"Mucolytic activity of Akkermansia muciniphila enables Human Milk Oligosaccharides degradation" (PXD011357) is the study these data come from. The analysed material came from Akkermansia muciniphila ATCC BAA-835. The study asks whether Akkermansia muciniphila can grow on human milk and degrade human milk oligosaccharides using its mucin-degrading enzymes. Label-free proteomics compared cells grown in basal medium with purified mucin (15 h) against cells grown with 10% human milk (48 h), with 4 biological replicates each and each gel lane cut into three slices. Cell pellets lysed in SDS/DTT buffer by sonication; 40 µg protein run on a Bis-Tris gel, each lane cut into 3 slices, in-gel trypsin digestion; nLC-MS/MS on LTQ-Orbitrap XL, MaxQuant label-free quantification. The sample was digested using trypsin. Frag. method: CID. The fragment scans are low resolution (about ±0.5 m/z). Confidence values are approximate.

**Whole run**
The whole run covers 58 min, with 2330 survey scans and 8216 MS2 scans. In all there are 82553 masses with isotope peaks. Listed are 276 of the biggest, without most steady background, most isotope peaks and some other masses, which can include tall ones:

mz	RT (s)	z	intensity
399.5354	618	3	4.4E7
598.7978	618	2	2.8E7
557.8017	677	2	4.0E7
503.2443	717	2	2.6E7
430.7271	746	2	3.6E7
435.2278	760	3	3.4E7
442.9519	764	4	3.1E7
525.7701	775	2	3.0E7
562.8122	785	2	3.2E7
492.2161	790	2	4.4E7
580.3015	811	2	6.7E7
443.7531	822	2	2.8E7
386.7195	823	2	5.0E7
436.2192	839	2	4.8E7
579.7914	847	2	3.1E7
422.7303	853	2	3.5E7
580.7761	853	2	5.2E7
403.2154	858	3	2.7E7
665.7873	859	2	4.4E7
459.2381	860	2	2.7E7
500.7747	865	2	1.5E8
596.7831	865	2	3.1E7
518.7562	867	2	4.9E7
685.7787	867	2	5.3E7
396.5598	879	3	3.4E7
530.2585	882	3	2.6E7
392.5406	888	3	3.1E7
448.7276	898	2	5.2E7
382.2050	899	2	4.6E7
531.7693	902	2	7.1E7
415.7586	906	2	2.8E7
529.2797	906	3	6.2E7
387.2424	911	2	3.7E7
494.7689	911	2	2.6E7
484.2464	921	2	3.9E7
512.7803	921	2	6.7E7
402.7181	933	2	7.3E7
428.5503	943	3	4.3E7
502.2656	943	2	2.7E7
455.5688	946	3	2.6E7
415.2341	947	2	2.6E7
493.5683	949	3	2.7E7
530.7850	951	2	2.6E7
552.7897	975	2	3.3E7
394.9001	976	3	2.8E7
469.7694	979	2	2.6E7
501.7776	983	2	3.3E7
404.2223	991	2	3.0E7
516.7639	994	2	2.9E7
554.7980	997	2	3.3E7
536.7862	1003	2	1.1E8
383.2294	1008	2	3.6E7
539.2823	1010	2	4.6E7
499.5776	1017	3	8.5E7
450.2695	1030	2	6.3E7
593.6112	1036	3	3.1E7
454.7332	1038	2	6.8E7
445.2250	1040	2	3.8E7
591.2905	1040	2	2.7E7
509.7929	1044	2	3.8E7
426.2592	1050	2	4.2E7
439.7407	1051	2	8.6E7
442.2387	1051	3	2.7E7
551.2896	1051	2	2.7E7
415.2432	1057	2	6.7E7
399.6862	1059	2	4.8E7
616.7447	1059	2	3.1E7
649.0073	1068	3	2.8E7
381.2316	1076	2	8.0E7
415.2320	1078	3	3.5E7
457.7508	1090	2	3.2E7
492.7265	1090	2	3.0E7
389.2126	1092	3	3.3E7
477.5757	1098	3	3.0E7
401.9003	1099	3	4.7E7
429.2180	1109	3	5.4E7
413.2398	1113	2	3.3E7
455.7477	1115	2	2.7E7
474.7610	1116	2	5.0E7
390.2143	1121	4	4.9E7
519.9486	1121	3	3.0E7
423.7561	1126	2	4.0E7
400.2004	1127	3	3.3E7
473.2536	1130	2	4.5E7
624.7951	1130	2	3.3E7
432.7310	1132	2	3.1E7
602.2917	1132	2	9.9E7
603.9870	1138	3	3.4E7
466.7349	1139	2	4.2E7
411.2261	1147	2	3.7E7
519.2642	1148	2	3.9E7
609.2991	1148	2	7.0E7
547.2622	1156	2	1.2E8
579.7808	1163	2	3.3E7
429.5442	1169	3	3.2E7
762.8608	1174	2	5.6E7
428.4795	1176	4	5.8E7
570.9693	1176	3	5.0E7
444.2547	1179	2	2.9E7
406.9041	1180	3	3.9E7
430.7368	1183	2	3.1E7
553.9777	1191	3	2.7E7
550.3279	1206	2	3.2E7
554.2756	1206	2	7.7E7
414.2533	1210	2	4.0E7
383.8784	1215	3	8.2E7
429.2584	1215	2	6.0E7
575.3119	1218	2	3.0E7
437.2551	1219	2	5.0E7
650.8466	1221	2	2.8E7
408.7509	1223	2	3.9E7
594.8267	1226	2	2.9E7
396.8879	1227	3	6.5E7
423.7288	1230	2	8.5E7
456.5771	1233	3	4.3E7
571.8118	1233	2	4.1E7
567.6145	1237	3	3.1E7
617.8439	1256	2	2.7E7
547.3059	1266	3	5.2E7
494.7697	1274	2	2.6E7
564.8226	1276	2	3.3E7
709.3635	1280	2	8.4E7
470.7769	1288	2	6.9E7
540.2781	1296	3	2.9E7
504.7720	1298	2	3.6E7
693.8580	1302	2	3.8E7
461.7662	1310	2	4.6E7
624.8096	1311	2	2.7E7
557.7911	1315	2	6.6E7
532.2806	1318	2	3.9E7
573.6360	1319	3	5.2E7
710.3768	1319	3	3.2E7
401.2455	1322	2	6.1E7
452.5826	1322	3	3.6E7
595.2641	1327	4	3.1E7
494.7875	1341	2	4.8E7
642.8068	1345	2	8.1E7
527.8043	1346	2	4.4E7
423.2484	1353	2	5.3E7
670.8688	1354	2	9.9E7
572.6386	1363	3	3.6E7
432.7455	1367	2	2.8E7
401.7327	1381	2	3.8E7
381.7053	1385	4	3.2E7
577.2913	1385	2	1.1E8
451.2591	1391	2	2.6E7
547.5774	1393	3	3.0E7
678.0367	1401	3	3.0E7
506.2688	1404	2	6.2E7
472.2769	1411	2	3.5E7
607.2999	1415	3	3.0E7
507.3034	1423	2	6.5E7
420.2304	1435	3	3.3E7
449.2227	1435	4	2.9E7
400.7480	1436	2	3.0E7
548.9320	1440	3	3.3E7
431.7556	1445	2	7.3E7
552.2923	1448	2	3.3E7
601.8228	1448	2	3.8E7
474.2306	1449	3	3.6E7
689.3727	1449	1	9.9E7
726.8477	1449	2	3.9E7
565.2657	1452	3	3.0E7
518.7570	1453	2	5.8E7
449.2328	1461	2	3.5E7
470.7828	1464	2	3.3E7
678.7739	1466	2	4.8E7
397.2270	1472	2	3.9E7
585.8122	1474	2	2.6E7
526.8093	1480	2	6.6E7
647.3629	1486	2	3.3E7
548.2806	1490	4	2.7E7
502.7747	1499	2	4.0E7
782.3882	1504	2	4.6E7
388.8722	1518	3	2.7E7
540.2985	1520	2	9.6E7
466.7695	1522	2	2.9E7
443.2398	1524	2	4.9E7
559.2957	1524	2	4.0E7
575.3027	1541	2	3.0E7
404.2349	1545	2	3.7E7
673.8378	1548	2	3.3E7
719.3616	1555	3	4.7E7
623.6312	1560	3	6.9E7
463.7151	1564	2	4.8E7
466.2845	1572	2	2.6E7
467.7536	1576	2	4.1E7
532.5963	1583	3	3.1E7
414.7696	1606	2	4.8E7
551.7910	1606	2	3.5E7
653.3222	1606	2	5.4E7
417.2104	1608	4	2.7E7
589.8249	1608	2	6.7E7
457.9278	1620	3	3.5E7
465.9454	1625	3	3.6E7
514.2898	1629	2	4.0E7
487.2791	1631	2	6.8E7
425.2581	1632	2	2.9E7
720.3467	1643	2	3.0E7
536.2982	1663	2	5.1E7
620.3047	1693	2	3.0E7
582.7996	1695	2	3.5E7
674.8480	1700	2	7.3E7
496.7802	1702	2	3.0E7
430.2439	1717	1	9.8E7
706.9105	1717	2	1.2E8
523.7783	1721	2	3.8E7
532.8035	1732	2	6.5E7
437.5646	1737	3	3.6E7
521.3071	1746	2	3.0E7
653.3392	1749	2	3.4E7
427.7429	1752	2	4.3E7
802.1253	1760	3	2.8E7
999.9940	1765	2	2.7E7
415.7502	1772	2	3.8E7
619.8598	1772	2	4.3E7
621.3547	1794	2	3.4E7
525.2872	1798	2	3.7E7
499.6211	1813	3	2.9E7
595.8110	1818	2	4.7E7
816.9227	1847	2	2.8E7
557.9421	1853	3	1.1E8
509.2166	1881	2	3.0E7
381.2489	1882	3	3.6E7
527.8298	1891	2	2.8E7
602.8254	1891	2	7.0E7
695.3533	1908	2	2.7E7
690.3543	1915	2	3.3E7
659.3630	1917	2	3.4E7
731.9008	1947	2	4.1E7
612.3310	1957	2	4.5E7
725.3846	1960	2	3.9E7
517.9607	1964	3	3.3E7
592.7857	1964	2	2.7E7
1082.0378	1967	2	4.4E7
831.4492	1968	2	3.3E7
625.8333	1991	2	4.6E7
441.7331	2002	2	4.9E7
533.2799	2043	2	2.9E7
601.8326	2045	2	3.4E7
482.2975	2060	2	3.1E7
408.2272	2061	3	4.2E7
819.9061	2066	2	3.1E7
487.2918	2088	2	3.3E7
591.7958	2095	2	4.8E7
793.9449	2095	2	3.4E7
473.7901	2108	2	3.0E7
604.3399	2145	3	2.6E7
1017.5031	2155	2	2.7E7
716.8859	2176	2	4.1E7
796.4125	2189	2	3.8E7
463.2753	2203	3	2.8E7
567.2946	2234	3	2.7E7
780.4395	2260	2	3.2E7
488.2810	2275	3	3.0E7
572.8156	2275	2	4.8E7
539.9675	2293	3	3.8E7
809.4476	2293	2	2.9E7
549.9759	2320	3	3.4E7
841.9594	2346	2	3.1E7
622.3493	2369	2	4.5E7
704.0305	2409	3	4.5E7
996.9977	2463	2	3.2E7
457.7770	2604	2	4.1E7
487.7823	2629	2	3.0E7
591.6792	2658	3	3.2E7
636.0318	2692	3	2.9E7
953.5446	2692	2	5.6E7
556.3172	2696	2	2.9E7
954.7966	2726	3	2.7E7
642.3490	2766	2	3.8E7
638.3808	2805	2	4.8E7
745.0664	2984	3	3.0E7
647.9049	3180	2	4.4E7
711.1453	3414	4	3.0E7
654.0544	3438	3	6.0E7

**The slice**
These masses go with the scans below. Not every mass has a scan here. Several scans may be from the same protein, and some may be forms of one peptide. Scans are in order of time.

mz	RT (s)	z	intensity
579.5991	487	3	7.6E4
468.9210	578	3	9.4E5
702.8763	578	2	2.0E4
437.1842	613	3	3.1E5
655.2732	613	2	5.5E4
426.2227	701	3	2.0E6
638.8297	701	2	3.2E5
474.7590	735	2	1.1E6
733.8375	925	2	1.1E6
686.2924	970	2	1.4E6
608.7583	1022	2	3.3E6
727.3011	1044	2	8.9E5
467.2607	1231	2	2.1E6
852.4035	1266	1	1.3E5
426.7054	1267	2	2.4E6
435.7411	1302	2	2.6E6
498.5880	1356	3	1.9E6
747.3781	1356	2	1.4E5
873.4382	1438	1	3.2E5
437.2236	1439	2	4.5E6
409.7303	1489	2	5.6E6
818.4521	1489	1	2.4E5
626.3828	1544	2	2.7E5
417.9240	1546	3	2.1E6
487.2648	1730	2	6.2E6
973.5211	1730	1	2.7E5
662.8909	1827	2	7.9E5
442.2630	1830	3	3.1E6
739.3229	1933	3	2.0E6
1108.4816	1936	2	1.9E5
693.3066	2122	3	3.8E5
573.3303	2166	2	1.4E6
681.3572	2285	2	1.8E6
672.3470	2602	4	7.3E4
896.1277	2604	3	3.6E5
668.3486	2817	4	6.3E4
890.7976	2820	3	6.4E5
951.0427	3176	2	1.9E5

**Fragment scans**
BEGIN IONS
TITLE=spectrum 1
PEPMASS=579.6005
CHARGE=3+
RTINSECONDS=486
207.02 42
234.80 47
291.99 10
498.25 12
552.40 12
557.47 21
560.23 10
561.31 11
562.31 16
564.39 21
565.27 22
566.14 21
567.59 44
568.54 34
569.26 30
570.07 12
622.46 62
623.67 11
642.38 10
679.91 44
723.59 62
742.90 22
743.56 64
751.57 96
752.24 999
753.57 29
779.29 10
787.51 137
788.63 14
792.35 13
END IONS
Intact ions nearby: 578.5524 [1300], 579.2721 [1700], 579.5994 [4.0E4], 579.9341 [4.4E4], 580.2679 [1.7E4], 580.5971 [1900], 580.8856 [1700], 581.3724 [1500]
Candidates:
1) YAGSDNGSAANRPEAEK [90%]
From: Lipolytic protein G-D-S-L family (Amuc_0455, B2UNI1)
Peak identities:
565.27,y11^2
679.91,y13^2
723.59,y14^2
751.57,y15^2
787.51,y16^2
742.90,y15-H2O^2
207.02,a2

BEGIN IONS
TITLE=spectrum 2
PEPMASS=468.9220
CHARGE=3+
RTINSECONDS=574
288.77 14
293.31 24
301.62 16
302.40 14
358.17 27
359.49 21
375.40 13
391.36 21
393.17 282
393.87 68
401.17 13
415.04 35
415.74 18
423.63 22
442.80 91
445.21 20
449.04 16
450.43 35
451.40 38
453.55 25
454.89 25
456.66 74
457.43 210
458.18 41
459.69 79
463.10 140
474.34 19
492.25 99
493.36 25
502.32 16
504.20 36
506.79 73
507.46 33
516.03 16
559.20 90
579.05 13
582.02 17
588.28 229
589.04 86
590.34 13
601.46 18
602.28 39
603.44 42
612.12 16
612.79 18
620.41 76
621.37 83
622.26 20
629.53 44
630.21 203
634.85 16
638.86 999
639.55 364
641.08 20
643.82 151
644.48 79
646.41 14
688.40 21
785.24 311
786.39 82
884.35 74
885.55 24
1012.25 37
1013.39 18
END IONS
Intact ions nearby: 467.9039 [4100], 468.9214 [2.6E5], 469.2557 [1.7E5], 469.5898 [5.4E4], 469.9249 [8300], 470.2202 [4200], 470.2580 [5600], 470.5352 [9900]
Candidates:
1) KTYKVPENSPGGK [99%]
From: Sulfatase (Amuc_1074, B2UR15)
Peak identities:
358.17,y4
559.20,y6
688.40,y7
785.24,y8
884.35,y9
442.80,y9^2
506.79,y10^2
588.28,y11^2
638.86,y12^2
620.41,b5
423.63,b7^2
504.20,b4-NH3
602.28,b5-H2O
393.17,b3 or y8^2
463.10,precursor-H2O^3
786.39,y8 iso1
885.55,y9 iso1

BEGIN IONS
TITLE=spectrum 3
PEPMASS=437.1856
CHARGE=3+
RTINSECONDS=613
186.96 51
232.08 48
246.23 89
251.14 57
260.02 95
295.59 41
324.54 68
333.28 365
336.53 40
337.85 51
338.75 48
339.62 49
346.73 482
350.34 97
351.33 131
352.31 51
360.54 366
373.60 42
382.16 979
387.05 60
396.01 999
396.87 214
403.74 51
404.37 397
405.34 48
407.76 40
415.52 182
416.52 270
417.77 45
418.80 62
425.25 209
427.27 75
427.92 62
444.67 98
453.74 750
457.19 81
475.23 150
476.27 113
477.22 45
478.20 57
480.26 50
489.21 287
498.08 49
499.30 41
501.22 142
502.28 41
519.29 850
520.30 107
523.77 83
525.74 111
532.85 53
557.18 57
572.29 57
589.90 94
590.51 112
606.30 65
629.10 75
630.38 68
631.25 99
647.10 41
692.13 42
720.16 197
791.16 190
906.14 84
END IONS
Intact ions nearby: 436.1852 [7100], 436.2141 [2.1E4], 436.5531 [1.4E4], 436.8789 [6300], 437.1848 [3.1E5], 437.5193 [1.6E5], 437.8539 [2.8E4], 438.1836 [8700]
Candidates:
1) C[+57.0215]VHC[+57.0215]YADASAR [99%]
From: Pre-heme d1 synthase (Amuc_0791, B2UQ90)
Peak identities:
246.23,y2
333.28,y3
404.37,y4
519.29,y5
590.51,y6
295.59,y6^2
457.19,y8^2
525.74,y9^2
557.18,b4
720.16,b5
360.54,b5^2
791.16,b6
396.01,b6^2
453.74,b7^2
489.21,b8^2
532.85,b9^2
444.67,b7-H2O^2
523.77,b9-H2O^2
232.08,a2
260.02,b2 or y5^2
405.34,y4 iso1
520.30,y5 iso1

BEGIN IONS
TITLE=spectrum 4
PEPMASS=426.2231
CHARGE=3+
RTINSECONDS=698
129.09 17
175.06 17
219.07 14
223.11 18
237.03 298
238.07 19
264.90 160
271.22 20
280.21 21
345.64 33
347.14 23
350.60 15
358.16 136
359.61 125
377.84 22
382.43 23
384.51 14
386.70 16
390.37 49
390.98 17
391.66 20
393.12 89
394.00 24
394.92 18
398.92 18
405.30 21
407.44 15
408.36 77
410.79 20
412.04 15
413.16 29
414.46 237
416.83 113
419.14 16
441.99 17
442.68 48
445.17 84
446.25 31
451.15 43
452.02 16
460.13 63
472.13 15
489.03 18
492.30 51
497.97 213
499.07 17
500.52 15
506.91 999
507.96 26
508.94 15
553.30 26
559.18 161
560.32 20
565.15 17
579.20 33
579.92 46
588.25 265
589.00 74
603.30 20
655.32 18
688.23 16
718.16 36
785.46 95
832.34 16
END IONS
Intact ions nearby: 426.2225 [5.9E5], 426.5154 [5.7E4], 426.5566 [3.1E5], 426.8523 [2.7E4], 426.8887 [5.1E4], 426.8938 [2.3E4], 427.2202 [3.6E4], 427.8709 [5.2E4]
Against scan 2, the neutral mass is about 128.10 Da lighter. The peaks in common include that scan's y4, y6, y8, y9^2, y10^2 and y11^2. Moved by the same mass, divided by the ion's charge: scan 2's b5 to 492.30 (b4 here), b7^2 to 359.61 (b6^2 here).
Candidates:
1) TYKVPENSPGGK [99%]
From: Sulfatase (Amuc_1074, B2UR15)
Peak identities:
358.16,y4
445.17,y5
559.18,y6
280.21,y6^2
785.46,y8
442.68,y9^2
506.91,y10^2
588.25,y11^2
264.90,b2
492.30,b4
718.16,b6
359.61,b6^2
416.83,b7^2
460.13,b8^2
497.97,y10-H2O^2
451.15,b8-H2O^2
237.03,a2
393.12,b3 or y8^2
446.25,y5 iso1
560.32,y6 iso1

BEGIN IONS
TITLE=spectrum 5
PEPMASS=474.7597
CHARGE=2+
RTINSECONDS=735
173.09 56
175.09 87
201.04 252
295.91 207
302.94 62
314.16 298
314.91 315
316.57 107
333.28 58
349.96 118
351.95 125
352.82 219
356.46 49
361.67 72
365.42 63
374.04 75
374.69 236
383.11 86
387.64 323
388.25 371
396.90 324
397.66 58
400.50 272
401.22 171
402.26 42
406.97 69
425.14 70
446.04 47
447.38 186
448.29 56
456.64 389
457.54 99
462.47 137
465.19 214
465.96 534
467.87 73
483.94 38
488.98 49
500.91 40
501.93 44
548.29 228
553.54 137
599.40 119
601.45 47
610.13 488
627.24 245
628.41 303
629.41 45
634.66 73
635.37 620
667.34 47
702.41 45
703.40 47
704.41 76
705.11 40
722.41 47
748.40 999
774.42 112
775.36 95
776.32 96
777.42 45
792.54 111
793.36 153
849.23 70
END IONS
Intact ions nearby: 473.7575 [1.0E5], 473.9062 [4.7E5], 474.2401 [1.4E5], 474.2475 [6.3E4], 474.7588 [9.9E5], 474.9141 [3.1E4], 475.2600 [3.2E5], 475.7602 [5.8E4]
Candidates:
1) VTISTNGTR [99%]
From: Pre-heme d1 synthase (Amuc_0791, B2UQ90)
Peak identities:
175.09,y1
333.28,y3
548.29,y5
635.37,y6
748.40,y7
374.69,y7^2
201.04,b2
314.16,b3
401.22,b4
774.42,b8
599.40,b6-NH3
173.09,a2
465.96,precursor-H2O^2
402.26,b4 iso1

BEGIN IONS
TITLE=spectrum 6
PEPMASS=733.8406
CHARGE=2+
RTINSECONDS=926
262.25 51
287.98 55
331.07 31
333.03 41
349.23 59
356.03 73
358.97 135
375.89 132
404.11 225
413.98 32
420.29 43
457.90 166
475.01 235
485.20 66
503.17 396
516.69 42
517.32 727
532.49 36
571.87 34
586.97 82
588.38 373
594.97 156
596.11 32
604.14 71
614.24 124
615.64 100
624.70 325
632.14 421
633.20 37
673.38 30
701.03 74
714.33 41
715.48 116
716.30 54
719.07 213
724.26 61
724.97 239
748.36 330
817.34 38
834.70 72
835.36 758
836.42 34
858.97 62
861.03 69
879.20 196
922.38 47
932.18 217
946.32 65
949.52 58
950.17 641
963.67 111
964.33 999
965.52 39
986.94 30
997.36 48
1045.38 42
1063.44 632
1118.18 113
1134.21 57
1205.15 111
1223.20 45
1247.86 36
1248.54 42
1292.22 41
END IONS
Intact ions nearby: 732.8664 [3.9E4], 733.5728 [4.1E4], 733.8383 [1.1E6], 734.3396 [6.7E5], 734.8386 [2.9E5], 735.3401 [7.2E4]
Candidates:
1) FAGGAVESC[+57.0215]APASSR [99%]
From: Pre-heme d1 synthase (Amuc_0791, B2UQ90)
Peak identities:
262.25,y2
349.23,y3
420.29,y4
517.32,y5
588.38,y6
748.36,y7
835.36,y8
964.33,y9
1063.44,y10
1248.54,y13
624.70,y13^2
333.03,b4
404.11,b5
503.17,b6
632.14,b7
719.07,b8
879.20,b9
950.17,b10
1118.18,b12
331.07,y3-H2O
817.34,y8-H2O
946.32,y9-H2O
1045.38,y10-H2O
615.64,y13-H2O^2
485.20,b6-H2O
614.24,b7-H2O
932.18,b10-H2O
475.01,a6
922.38,a10
724.97,precursor-H2O^2
633.20,b7 iso1
836.42,y8 iso1
965.52,y9 iso1

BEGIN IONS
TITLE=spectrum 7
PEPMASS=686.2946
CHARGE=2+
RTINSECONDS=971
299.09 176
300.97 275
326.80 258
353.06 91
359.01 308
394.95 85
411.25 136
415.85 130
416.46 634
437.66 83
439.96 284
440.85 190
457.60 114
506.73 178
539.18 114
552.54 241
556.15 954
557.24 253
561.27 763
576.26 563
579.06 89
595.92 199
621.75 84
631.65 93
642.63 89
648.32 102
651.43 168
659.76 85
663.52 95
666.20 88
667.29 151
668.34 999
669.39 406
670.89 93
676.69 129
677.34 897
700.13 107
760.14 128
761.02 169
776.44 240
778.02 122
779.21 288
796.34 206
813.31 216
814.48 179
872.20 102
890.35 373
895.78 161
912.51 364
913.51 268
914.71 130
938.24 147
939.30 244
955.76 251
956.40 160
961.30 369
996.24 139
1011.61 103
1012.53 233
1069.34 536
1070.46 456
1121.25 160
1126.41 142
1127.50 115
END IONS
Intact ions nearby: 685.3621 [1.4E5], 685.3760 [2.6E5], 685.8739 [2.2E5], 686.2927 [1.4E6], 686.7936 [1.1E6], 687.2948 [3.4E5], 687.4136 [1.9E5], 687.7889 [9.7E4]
Candidates:
1) SYC[+57.0215]ANSLC[+57.0215]GPSR [99%]
From: Sulfatase (Amuc_1074, B2UR15)
Peak identities:
359.01,y3
416.46,y4
576.26,y5
776.44,y7
890.35,y8
961.30,y9
561.27,y10^2
411.25,b3
796.34,b7
956.40,b8
579.06,b5-NH3
666.20,b6-NH3
779.21,b7-NH3
938.24,b8-H2O
939.30,b8-NH3
996.24,b9-NH3
677.34,precursor-H2O^2

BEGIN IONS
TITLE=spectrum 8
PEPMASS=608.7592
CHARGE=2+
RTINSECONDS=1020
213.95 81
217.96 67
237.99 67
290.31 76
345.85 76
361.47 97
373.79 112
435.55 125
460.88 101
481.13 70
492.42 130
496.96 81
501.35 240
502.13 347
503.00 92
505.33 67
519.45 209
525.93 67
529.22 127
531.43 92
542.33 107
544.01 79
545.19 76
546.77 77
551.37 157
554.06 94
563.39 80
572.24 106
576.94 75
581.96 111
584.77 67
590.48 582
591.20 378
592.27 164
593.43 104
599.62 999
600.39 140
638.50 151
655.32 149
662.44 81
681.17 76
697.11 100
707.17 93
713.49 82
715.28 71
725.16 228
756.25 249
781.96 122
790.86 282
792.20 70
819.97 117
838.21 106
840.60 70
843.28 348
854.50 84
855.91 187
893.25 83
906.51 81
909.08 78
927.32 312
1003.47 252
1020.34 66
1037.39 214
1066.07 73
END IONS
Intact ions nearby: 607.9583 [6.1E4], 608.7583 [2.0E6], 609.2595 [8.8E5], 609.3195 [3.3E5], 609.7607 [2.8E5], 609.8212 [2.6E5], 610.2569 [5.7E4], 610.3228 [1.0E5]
Candidates:
1) GGVC[+57.0215]STYMADR [99%]
From: assimilatory sulfite reductase (NADPH) (Amuc_0631, B2UPJ1)
Peak identities:
290.31,y2
655.32,y5
756.25,y6
843.28,y7
1003.47,y8
502.13,y8^2
213.95,b3
725.16,b7
927.32,b9
544.01,b6-H2O
707.17,b7-H2O
838.21,b8-H2O
599.62,precursor-H2O^2

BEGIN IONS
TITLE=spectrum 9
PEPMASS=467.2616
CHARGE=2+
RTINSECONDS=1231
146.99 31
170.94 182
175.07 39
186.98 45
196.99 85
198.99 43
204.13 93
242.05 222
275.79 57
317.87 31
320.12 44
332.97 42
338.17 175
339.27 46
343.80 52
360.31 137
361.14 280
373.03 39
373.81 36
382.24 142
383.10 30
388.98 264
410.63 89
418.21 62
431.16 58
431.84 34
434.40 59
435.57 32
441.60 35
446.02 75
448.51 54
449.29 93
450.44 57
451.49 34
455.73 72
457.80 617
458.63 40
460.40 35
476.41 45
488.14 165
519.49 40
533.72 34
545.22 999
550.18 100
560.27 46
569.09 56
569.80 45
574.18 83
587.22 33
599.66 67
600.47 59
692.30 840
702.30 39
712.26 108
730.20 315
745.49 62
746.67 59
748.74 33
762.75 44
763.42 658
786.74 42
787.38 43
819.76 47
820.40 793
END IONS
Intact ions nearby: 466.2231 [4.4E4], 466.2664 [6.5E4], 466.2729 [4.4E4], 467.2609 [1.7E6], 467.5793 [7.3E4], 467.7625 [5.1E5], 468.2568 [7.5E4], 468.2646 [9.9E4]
Candidates:
1) IGAFGGAGVGK [99%]
From: ATP synthase subunit beta (atpD, B2UNX4)
Peak identities:
146.99,y1
204.13,y2
360.31,y4
431.16,y5
488.14,y6
545.22,y7
692.30,y8
763.42,y9
382.24,y9^2
820.40,y10
410.63,y10^2
170.94,b2
242.05,b3
388.98,b4
446.02,b5
574.18,b7
730.20,b9
787.38,b10
186.98,y2-NH3
712.26,b9-H2O
361.14,a4
457.80,precursor-H2O^2

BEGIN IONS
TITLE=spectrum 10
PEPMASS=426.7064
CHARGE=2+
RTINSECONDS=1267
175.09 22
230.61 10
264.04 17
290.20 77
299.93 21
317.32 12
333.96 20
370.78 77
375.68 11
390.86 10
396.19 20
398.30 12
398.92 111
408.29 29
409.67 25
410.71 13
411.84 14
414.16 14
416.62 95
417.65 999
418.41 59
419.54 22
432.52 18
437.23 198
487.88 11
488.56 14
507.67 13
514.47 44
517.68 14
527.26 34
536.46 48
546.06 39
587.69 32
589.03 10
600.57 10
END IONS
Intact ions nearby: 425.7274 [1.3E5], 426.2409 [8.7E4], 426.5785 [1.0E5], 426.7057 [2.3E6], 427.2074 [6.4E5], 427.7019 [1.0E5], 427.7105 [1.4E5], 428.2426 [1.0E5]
Candidates:
1) QGMVFDR [98%]
From: Sulfatase (Amuc_1074, B2UR15)
Peak identities:
175.09,y1
290.20,y2
437.23,y3
536.46,y4
417.65,precursor-H2O^2

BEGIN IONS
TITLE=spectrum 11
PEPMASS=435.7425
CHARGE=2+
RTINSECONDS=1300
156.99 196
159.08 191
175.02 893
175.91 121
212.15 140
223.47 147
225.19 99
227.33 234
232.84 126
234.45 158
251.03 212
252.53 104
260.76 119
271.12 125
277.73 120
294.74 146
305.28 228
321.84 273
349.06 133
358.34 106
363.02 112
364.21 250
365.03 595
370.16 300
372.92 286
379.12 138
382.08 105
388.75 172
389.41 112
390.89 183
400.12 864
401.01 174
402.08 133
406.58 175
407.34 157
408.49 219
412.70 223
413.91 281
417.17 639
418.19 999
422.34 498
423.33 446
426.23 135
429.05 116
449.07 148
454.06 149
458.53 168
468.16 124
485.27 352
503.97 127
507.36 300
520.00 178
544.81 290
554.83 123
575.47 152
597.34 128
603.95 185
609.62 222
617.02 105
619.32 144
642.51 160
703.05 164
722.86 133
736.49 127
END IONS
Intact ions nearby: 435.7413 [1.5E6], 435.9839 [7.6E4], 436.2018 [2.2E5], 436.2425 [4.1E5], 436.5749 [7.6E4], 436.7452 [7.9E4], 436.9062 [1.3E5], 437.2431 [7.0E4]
Candidates: no reliable match

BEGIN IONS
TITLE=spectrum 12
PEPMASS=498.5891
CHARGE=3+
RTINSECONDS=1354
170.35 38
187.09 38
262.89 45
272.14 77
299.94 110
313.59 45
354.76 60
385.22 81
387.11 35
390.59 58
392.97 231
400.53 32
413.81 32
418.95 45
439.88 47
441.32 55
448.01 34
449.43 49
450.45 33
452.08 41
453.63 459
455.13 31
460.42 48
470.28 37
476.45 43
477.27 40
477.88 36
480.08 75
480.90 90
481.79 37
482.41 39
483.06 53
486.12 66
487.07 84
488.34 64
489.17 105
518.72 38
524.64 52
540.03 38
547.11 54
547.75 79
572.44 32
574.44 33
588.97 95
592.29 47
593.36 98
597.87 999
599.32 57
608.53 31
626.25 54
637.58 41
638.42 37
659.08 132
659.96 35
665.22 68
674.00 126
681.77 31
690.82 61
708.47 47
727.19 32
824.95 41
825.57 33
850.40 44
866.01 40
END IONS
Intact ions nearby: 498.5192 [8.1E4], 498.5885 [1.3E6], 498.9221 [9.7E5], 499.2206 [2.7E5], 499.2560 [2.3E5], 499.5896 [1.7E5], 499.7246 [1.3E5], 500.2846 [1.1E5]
Candidates:
1) LWTGAEQPADHLR [99%]
From: Pre-heme d1 synthase (Amuc_0791, B2UQ90)
Peak identities:
708.47,y6
597.87,y11^2
299.94,b2
593.36,y5-H2O
588.97,y11-H2O^2
272.14,a2

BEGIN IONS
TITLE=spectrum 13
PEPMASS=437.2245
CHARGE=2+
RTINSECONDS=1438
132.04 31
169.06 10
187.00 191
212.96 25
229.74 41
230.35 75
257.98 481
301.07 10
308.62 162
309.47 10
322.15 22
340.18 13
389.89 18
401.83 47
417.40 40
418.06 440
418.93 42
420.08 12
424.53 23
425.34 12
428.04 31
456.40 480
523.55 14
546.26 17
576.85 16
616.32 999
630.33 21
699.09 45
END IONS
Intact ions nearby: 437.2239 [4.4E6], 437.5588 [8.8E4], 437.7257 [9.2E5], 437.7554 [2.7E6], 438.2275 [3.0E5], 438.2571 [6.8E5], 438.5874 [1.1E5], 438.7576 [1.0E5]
Candidates:
1) AWC[+57.0215]PALR [95%]
From: Sulfatase (Amuc_1074, B2UR15)
Peak identities:
456.40,y4
616.32,y5
308.62,y5^2
401.83,y6^2
257.98,b2
418.06,b3
699.09,b6
418.93,b3 iso1

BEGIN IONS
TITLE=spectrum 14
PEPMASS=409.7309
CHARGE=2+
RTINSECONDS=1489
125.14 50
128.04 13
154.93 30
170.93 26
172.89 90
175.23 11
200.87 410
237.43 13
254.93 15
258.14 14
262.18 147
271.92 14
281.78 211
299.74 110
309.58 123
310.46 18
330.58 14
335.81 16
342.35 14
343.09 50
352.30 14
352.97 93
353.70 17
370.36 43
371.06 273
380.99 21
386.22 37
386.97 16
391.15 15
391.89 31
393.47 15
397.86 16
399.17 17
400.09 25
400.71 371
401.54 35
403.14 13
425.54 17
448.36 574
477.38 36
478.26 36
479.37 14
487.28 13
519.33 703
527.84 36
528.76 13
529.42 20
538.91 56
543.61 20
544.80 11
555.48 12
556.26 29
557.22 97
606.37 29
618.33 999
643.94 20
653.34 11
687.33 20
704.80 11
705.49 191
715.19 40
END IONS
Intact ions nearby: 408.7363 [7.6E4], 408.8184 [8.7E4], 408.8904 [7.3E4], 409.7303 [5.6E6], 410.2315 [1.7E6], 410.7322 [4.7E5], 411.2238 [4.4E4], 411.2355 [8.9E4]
Candidates:
1) LSVAWSR [99%]
From: assimilatory sulfite reductase (NADPH) (Amuc_0631, B2UPJ1)
Peak identities:
262.18,y2
448.36,y3
519.33,y4
618.33,y5
309.58,y5^2
705.49,y6
200.87,b2
371.06,b4
557.22,b5
172.89,a2
352.97,y6^2 or b4-H2O
400.71,precursor-H2O^2

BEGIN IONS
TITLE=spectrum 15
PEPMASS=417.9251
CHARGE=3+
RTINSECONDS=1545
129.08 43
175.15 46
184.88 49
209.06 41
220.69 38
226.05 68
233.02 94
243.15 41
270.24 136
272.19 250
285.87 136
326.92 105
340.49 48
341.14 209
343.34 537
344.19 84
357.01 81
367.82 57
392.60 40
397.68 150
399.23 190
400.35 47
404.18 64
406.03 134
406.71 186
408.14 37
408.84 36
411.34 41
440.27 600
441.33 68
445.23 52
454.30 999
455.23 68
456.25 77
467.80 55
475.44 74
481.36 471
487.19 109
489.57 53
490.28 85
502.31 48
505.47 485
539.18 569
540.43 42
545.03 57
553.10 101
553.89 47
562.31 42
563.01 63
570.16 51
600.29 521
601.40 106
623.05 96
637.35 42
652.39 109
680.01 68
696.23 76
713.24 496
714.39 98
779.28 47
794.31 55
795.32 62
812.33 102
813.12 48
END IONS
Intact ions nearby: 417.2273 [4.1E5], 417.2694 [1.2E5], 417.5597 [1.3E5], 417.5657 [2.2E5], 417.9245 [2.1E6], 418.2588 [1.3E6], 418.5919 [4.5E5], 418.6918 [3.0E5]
Candidates:
1) NKPFLLVVGHK [99%]
From: Sulfatase (Amuc_1074, B2UR15)
Peak identities:
341.14,y3
440.27,y4
539.18,y5
270.24,y5^2
652.39,y6
326.92,y6^2
505.47,y9^2
243.15,b2
487.19,b4
600.29,b5
713.24,b6
357.01,b6^2
812.33,b7
406.71,b7^2
456.25,b8^2
553.10,b10^2
129.08,y1-H2O
226.05,b2-NH3
397.68,b7-H2O^2
441.33,y4 iso1
601.40,b5 iso1
714.39,b6 iso1

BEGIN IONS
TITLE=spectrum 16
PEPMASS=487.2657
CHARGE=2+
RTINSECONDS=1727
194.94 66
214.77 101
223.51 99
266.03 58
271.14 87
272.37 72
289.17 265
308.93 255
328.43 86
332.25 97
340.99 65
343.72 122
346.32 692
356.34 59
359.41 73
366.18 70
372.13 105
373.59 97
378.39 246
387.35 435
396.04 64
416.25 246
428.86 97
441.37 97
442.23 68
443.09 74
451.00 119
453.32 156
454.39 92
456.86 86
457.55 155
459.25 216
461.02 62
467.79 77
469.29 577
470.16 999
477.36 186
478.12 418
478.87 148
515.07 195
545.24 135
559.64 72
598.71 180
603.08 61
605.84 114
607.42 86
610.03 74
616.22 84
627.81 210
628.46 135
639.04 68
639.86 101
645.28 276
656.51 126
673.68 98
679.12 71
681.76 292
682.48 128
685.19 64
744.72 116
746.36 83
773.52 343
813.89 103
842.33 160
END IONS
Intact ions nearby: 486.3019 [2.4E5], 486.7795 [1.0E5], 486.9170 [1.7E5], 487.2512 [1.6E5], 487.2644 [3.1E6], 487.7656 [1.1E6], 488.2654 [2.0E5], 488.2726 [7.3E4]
Candidates:
1) SIQWLGNR [98%]
From: Sulfatase (Amuc_1074, B2UR15)
Peak identities:
289.17,y2
346.32,y3
459.25,y4
645.28,y5
773.52,y6
387.35,y6^2
515.07,b4
628.46,b5
685.19,b6
271.14,y2-H2O
478.12,precursor-H2O^2

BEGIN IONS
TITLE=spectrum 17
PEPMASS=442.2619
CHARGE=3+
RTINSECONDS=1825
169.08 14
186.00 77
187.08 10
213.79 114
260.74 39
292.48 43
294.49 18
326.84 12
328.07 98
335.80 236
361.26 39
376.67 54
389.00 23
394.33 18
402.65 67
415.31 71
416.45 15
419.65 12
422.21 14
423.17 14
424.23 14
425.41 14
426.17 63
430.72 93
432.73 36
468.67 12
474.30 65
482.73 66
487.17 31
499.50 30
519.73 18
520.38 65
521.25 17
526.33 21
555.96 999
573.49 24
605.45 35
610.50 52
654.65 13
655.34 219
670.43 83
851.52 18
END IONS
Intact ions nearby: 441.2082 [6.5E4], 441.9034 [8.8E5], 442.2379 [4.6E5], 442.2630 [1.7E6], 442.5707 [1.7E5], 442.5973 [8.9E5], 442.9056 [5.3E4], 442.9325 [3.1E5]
Candidates:
1) KNPFPAPVLSVR [99%]
From: assimilatory sulfite reductase (NADPH) (Amuc_0631, B2UPJ1)
Peak identities:
361.26,y3
474.30,y4
573.49,y5
670.43,y6
335.80,y6^2
487.17,b4
655.34,b6
328.07,b6^2
376.67,b7^2
851.52,b8
426.17,b8^2
482.73,b9^2
526.33,b10^2

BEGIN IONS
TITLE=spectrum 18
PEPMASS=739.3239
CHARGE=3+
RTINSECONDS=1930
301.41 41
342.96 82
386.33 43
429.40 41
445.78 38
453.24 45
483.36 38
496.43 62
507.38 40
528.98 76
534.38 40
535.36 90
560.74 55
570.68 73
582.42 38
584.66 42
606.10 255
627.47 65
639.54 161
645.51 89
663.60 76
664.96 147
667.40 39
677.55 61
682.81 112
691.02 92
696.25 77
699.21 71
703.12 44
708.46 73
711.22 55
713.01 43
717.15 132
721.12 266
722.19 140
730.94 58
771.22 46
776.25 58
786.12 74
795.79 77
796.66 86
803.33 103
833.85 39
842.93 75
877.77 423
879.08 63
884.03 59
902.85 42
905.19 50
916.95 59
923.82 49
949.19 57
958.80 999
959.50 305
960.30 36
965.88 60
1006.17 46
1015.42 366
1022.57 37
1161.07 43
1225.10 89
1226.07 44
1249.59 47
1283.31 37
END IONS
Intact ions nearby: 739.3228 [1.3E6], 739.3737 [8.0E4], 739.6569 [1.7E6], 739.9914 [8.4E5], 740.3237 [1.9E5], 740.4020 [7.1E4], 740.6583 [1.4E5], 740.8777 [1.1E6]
Candidates:
1) DAIYYC[+57.0215]FYENPGEHNAPR [99%]
From: Sulfatase (Amuc_1074, B2UR15)
Peak identities:
342.96,y3
560.74,y10^2
1283.31,y11
795.79,y13^2
877.77,y14^2
958.80,y15^2
639.54,y15^3
1015.42,y16^2
786.12,b6
1225.10,b9
1226.07,b9 iso1

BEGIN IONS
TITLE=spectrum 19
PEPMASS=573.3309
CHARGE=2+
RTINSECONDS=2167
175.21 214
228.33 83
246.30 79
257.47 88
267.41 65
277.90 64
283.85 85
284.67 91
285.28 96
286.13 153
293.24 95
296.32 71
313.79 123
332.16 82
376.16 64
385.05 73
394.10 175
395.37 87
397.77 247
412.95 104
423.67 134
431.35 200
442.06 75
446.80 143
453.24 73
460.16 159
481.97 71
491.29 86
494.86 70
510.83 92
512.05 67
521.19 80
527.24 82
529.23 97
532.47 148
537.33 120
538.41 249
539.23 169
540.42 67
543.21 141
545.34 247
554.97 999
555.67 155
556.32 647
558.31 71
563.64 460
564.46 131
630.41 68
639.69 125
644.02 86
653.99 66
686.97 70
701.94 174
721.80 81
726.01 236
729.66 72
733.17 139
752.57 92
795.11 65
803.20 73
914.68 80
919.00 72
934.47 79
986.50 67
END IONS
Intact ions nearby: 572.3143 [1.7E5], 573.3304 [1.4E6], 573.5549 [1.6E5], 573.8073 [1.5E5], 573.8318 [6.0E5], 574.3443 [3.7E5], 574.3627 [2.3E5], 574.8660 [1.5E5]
Candidates:
1) TVIATGVELSR [55%]
From: Phosphate transporter (Amuc_1634, B2UM10), if the peptide is right
Peak identities:
175.21,y1
385.05,b4
543.21,b6
296.32,b3-H2O
286.13,a3

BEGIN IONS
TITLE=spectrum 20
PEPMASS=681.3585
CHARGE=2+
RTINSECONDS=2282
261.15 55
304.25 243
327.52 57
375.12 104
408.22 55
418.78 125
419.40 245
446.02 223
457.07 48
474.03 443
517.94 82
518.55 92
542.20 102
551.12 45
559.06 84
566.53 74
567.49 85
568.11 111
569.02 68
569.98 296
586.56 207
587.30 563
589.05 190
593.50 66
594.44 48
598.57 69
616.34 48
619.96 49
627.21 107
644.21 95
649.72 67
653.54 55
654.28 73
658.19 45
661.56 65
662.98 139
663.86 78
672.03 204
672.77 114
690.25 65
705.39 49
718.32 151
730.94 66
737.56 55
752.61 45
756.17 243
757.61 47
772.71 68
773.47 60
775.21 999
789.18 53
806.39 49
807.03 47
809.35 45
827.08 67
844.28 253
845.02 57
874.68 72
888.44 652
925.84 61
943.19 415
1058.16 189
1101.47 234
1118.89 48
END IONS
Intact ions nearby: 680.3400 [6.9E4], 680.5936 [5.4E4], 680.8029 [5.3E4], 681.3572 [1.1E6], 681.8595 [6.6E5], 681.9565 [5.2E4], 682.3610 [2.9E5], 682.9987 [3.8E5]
Candidates:
1) IFNVLGEAVDER [99%]
From: ATP synthase subunit beta (atpD, B2UNX4)
Peak identities:
304.25,y2
517.94,y4
589.05,y5
718.32,y6
775.21,y7
888.44,y8
1101.47,y10
551.12,y10^2
261.15,b2
375.12,b3
474.03,b4
587.30,b5
644.21,b6
844.28,b8
943.19,b9
542.20,y10-H2O^2
457.07,b4-NH3
627.21,b6-NH3
756.17,b7-NH3
446.02,a4
672.03,precursor-H2O^2

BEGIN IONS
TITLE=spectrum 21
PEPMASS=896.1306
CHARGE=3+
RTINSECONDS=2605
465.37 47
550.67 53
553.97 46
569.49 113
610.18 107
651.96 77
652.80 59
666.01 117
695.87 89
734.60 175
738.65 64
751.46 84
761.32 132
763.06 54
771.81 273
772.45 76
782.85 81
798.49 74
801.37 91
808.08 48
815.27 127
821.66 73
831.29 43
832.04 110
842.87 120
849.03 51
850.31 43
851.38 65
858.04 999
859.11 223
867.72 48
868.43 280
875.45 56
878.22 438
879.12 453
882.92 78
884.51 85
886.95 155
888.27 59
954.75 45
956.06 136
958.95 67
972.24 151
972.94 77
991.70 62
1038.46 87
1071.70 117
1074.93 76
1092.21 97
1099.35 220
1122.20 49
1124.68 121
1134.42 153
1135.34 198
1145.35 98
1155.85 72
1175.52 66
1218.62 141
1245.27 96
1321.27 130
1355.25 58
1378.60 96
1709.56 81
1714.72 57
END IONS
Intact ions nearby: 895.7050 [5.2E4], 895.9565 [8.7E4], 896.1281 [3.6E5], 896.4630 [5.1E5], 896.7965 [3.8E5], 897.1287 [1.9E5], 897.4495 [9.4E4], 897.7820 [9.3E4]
Candidates:
1) NFRLPEDGDTPIIM[+15.9949]VGPGTGIAPFR [90%]
From: assimilatory sulfite reductase (NADPH) (Amuc_0631, B2UPJ1)
Peak identities:
761.32,y7
972.24,y10
1071.70,y11
1218.62,y12
771.81,y15^2
879.12,y17^2
1135.34,y22^2
465.37,b8^2
1145.35,b10
734.60,b13^2
1714.72,b15
858.04,b15^2
1099.35,b21^2
1134.42,b22^2
801.37,y8-NH3
849.03,b15-H2O^2
878.22,b16-NH3^2
610.18,b5-H2O or y12^2

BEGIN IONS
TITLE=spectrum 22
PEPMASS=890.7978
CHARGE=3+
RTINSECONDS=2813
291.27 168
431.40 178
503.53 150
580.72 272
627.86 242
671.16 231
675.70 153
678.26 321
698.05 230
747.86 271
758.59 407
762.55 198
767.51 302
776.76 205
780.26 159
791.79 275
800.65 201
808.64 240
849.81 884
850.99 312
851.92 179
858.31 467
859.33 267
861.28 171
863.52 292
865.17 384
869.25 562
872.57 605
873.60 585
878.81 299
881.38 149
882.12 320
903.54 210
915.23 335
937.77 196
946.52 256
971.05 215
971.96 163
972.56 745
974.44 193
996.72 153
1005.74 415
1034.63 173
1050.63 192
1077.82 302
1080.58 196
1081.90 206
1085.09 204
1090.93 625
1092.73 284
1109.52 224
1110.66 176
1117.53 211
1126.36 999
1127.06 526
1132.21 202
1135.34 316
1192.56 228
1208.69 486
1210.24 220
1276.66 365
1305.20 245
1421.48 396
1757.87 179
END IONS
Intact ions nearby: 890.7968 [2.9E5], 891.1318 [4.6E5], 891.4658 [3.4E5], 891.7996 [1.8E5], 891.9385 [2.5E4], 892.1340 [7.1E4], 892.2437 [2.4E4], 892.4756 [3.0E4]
Compared with scan 21, the neutral mass is about 16.00 Da lighter. Shared peaks include that scan's y10. Shifted by that mass, divided by the ion's charge: scan 21's b15^2 to 849.81, b21^2 to 1090.93.
Candidates:
1) NFRLPEDGDTPIIMVGPGTGIAPFR [90%]
From: assimilatory sulfite reductase (NADPH) (Amuc_0631, B2UPJ1)
Peak identities:
972.56,y10
872.57,b7
678.26,b12^2
800.65,b14^2
849.81,b15^2
878.81,b16^2
1005.74,b19^2
1034.63,b20^2
1090.93,b21^2
946.52,b18-H2O^2
1117.53,a10 or b22-H2O^2
1127.06,y22^2 or b22^2

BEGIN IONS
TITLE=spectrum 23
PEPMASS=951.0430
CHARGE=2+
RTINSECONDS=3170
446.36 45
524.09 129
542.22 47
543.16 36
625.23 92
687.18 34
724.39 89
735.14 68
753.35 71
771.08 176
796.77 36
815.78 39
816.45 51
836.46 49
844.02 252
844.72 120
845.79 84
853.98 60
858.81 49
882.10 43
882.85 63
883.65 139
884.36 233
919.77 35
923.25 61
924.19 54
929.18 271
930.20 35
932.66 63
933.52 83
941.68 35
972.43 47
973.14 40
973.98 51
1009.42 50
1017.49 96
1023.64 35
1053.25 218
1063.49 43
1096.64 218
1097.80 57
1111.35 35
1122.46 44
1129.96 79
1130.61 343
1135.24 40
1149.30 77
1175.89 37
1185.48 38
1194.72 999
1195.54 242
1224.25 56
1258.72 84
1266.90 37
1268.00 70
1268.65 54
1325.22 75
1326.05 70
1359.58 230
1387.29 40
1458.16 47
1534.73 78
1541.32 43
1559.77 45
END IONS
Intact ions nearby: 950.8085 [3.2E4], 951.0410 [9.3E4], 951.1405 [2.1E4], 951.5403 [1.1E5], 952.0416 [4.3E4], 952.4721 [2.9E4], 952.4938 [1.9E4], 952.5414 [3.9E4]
Candidates:
1) EVLTVTQPADGIYLLLR [90%]
From: Pre-heme d1 synthase (Amuc_0791, B2UQ90)
Peak identities:
1130.61,y10
1258.72,y11
1359.58,y12
1559.77,y14
542.22,b5
771.08,b7
1111.35,b11
524.09,b5-H2O
625.23,b6-H2O
753.35,b7-H2O

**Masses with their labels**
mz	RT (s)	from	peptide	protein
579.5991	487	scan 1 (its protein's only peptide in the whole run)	YAGSDNGSAANRPEAEK	Lipolytic protein G-D-S-L family (B2UNI1) (rests on one peptide)
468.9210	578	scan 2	KTYKVPENSPGGK	Sulfatase (B2UR15)
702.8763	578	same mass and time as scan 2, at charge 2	KTYKVPENSPGGK	Sulfatase (B2UR15)
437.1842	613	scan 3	C[+57.0215]VHC[+57.0215]YADASAR	Pre-heme d1 synthase (B2UQ90)
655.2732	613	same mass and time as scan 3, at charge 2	C[+57.0215]VHC[+57.0215]YADASAR	Pre-heme d1 synthase (B2UQ90)
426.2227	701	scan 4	TYKVPENSPGGK	Sulfatase (B2UR15)
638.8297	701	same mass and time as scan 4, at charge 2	TYKVPENSPGGK	Sulfatase (B2UR15)
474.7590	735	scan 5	VTISTNGTR	Pre-heme d1 synthase (B2UQ90)
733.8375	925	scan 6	FAGGAVESC[+57.0215]APASSR	Pre-heme d1 synthase (B2UQ90)
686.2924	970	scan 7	SYC[+57.0215]ANSLC[+57.0215]GPSR	Sulfatase (B2UR15)
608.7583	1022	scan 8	GGVC[+57.0215]STYMADR	assimilatory sulfite reductase (NADPH) (B2UPJ1)
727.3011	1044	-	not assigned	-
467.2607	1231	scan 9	IGAFGGAGVGK	atpD
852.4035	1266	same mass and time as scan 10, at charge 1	QGMVFDR	Sulfatase (B2UR15)
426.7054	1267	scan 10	QGMVFDR	Sulfatase (B2UR15)
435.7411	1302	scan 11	not assigned	-
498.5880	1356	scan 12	LWTGAEQPADHLR	Pre-heme d1 synthase (B2UQ90)
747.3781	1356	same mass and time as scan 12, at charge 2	LWTGAEQPADHLR	Pre-heme d1 synthase (B2UQ90)
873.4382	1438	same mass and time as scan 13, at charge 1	AWC[+57.0215]PALR	Sulfatase (B2UR15)
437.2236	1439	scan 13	AWC[+57.0215]PALR	Sulfatase (B2UR15)
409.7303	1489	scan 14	LSVAWSR	assimilatory sulfite reductase (NADPH) (B2UPJ1)
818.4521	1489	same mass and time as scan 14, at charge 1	LSVAWSR	assimilatory sulfite reductase (NADPH) (B2UPJ1)
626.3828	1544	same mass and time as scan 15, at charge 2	NKPFLLVVGHK	Sulfatase (B2UR15)
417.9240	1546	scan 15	NKPFLLVVGHK	Sulfatase (B2UR15)
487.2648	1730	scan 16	SIQWLGNR	Sulfatase (B2UR15)
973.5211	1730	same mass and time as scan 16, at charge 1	SIQWLGNR	Sulfatase (B2UR15)
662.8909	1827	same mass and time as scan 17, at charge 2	KNPFPAPVLSVR	assimilatory sulfite reductase (NADPH) (B2UPJ1)
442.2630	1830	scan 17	KNPFPAPVLSVR	assimilatory sulfite reductase (NADPH) (B2UPJ1)
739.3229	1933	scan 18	DAIYYC[+57.0215]FYENPGEHNAPR	Sulfatase (B2UR15)
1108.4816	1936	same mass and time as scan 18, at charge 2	DAIYYC[+57.0215]FYENPGEHNAPR	Sulfatase (B2UR15)
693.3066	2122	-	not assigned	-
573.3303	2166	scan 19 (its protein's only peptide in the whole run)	TVIATGVELSR (uncertain)	Phosphate transporter (B2UM10), if the peptide is right (rests on one peptide)
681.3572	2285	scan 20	IFNVLGEAVDER	atpD
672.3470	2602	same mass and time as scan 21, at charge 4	NFRLPEDGDTPIIM[+15.9949]VGPGTGIAPFR	assimilatory sulfite reductase (NADPH) (B2UPJ1)
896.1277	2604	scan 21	NFRLPEDGDTPIIM[+15.9949]VGPGTGIAPFR	assimilatory sulfite reductase (NADPH) (B2UPJ1)
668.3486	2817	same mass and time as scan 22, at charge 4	NFRLPEDGDTPIIMVGPGTGIAPFR	assimilatory sulfite reductase (NADPH) (B2UPJ1)
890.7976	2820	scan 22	NFRLPEDGDTPIIMVGPGTGIAPFR	assimilatory sulfite reductase (NADPH) (B2UPJ1)
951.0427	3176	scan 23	EVLTVTQPADGIYLLLR	Pre-heme d1 synthase (B2UQ90)

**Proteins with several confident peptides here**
- Scans 2, 4, 7, 10, 13, 15, 16 and 18: 8 peptides of Sulfatase (Amuc_1074, B2UR15). These scans cover residues 67-85, 183-190, 193-203, 208-214, 455-472 and 529-541 of its 552 residues.
- Scans 3, 5, 6, 12 and 23: 5 peptides of Pre-heme d1 synthase (Amuc_0791, B2UQ90). These scans cover residues 7-19, 29-43, 61-71, 124-132 and 260-276 of its 415 residues.
- Scans 8, 14, 17, 21 and 22: 4 peptides of assimilatory sulfite reductase (NADPH) (Amuc_0631, B2UPJ1). These scans cover residues 9-20, 196-206, 222-246 and 291-297 of its 376 residues.
- Scans 9 and 20: 2 peptides of ATP synthase subunit beta (atpD, B2UNX4). These scans cover residues 95-106 and 153-163 of its 473 residues.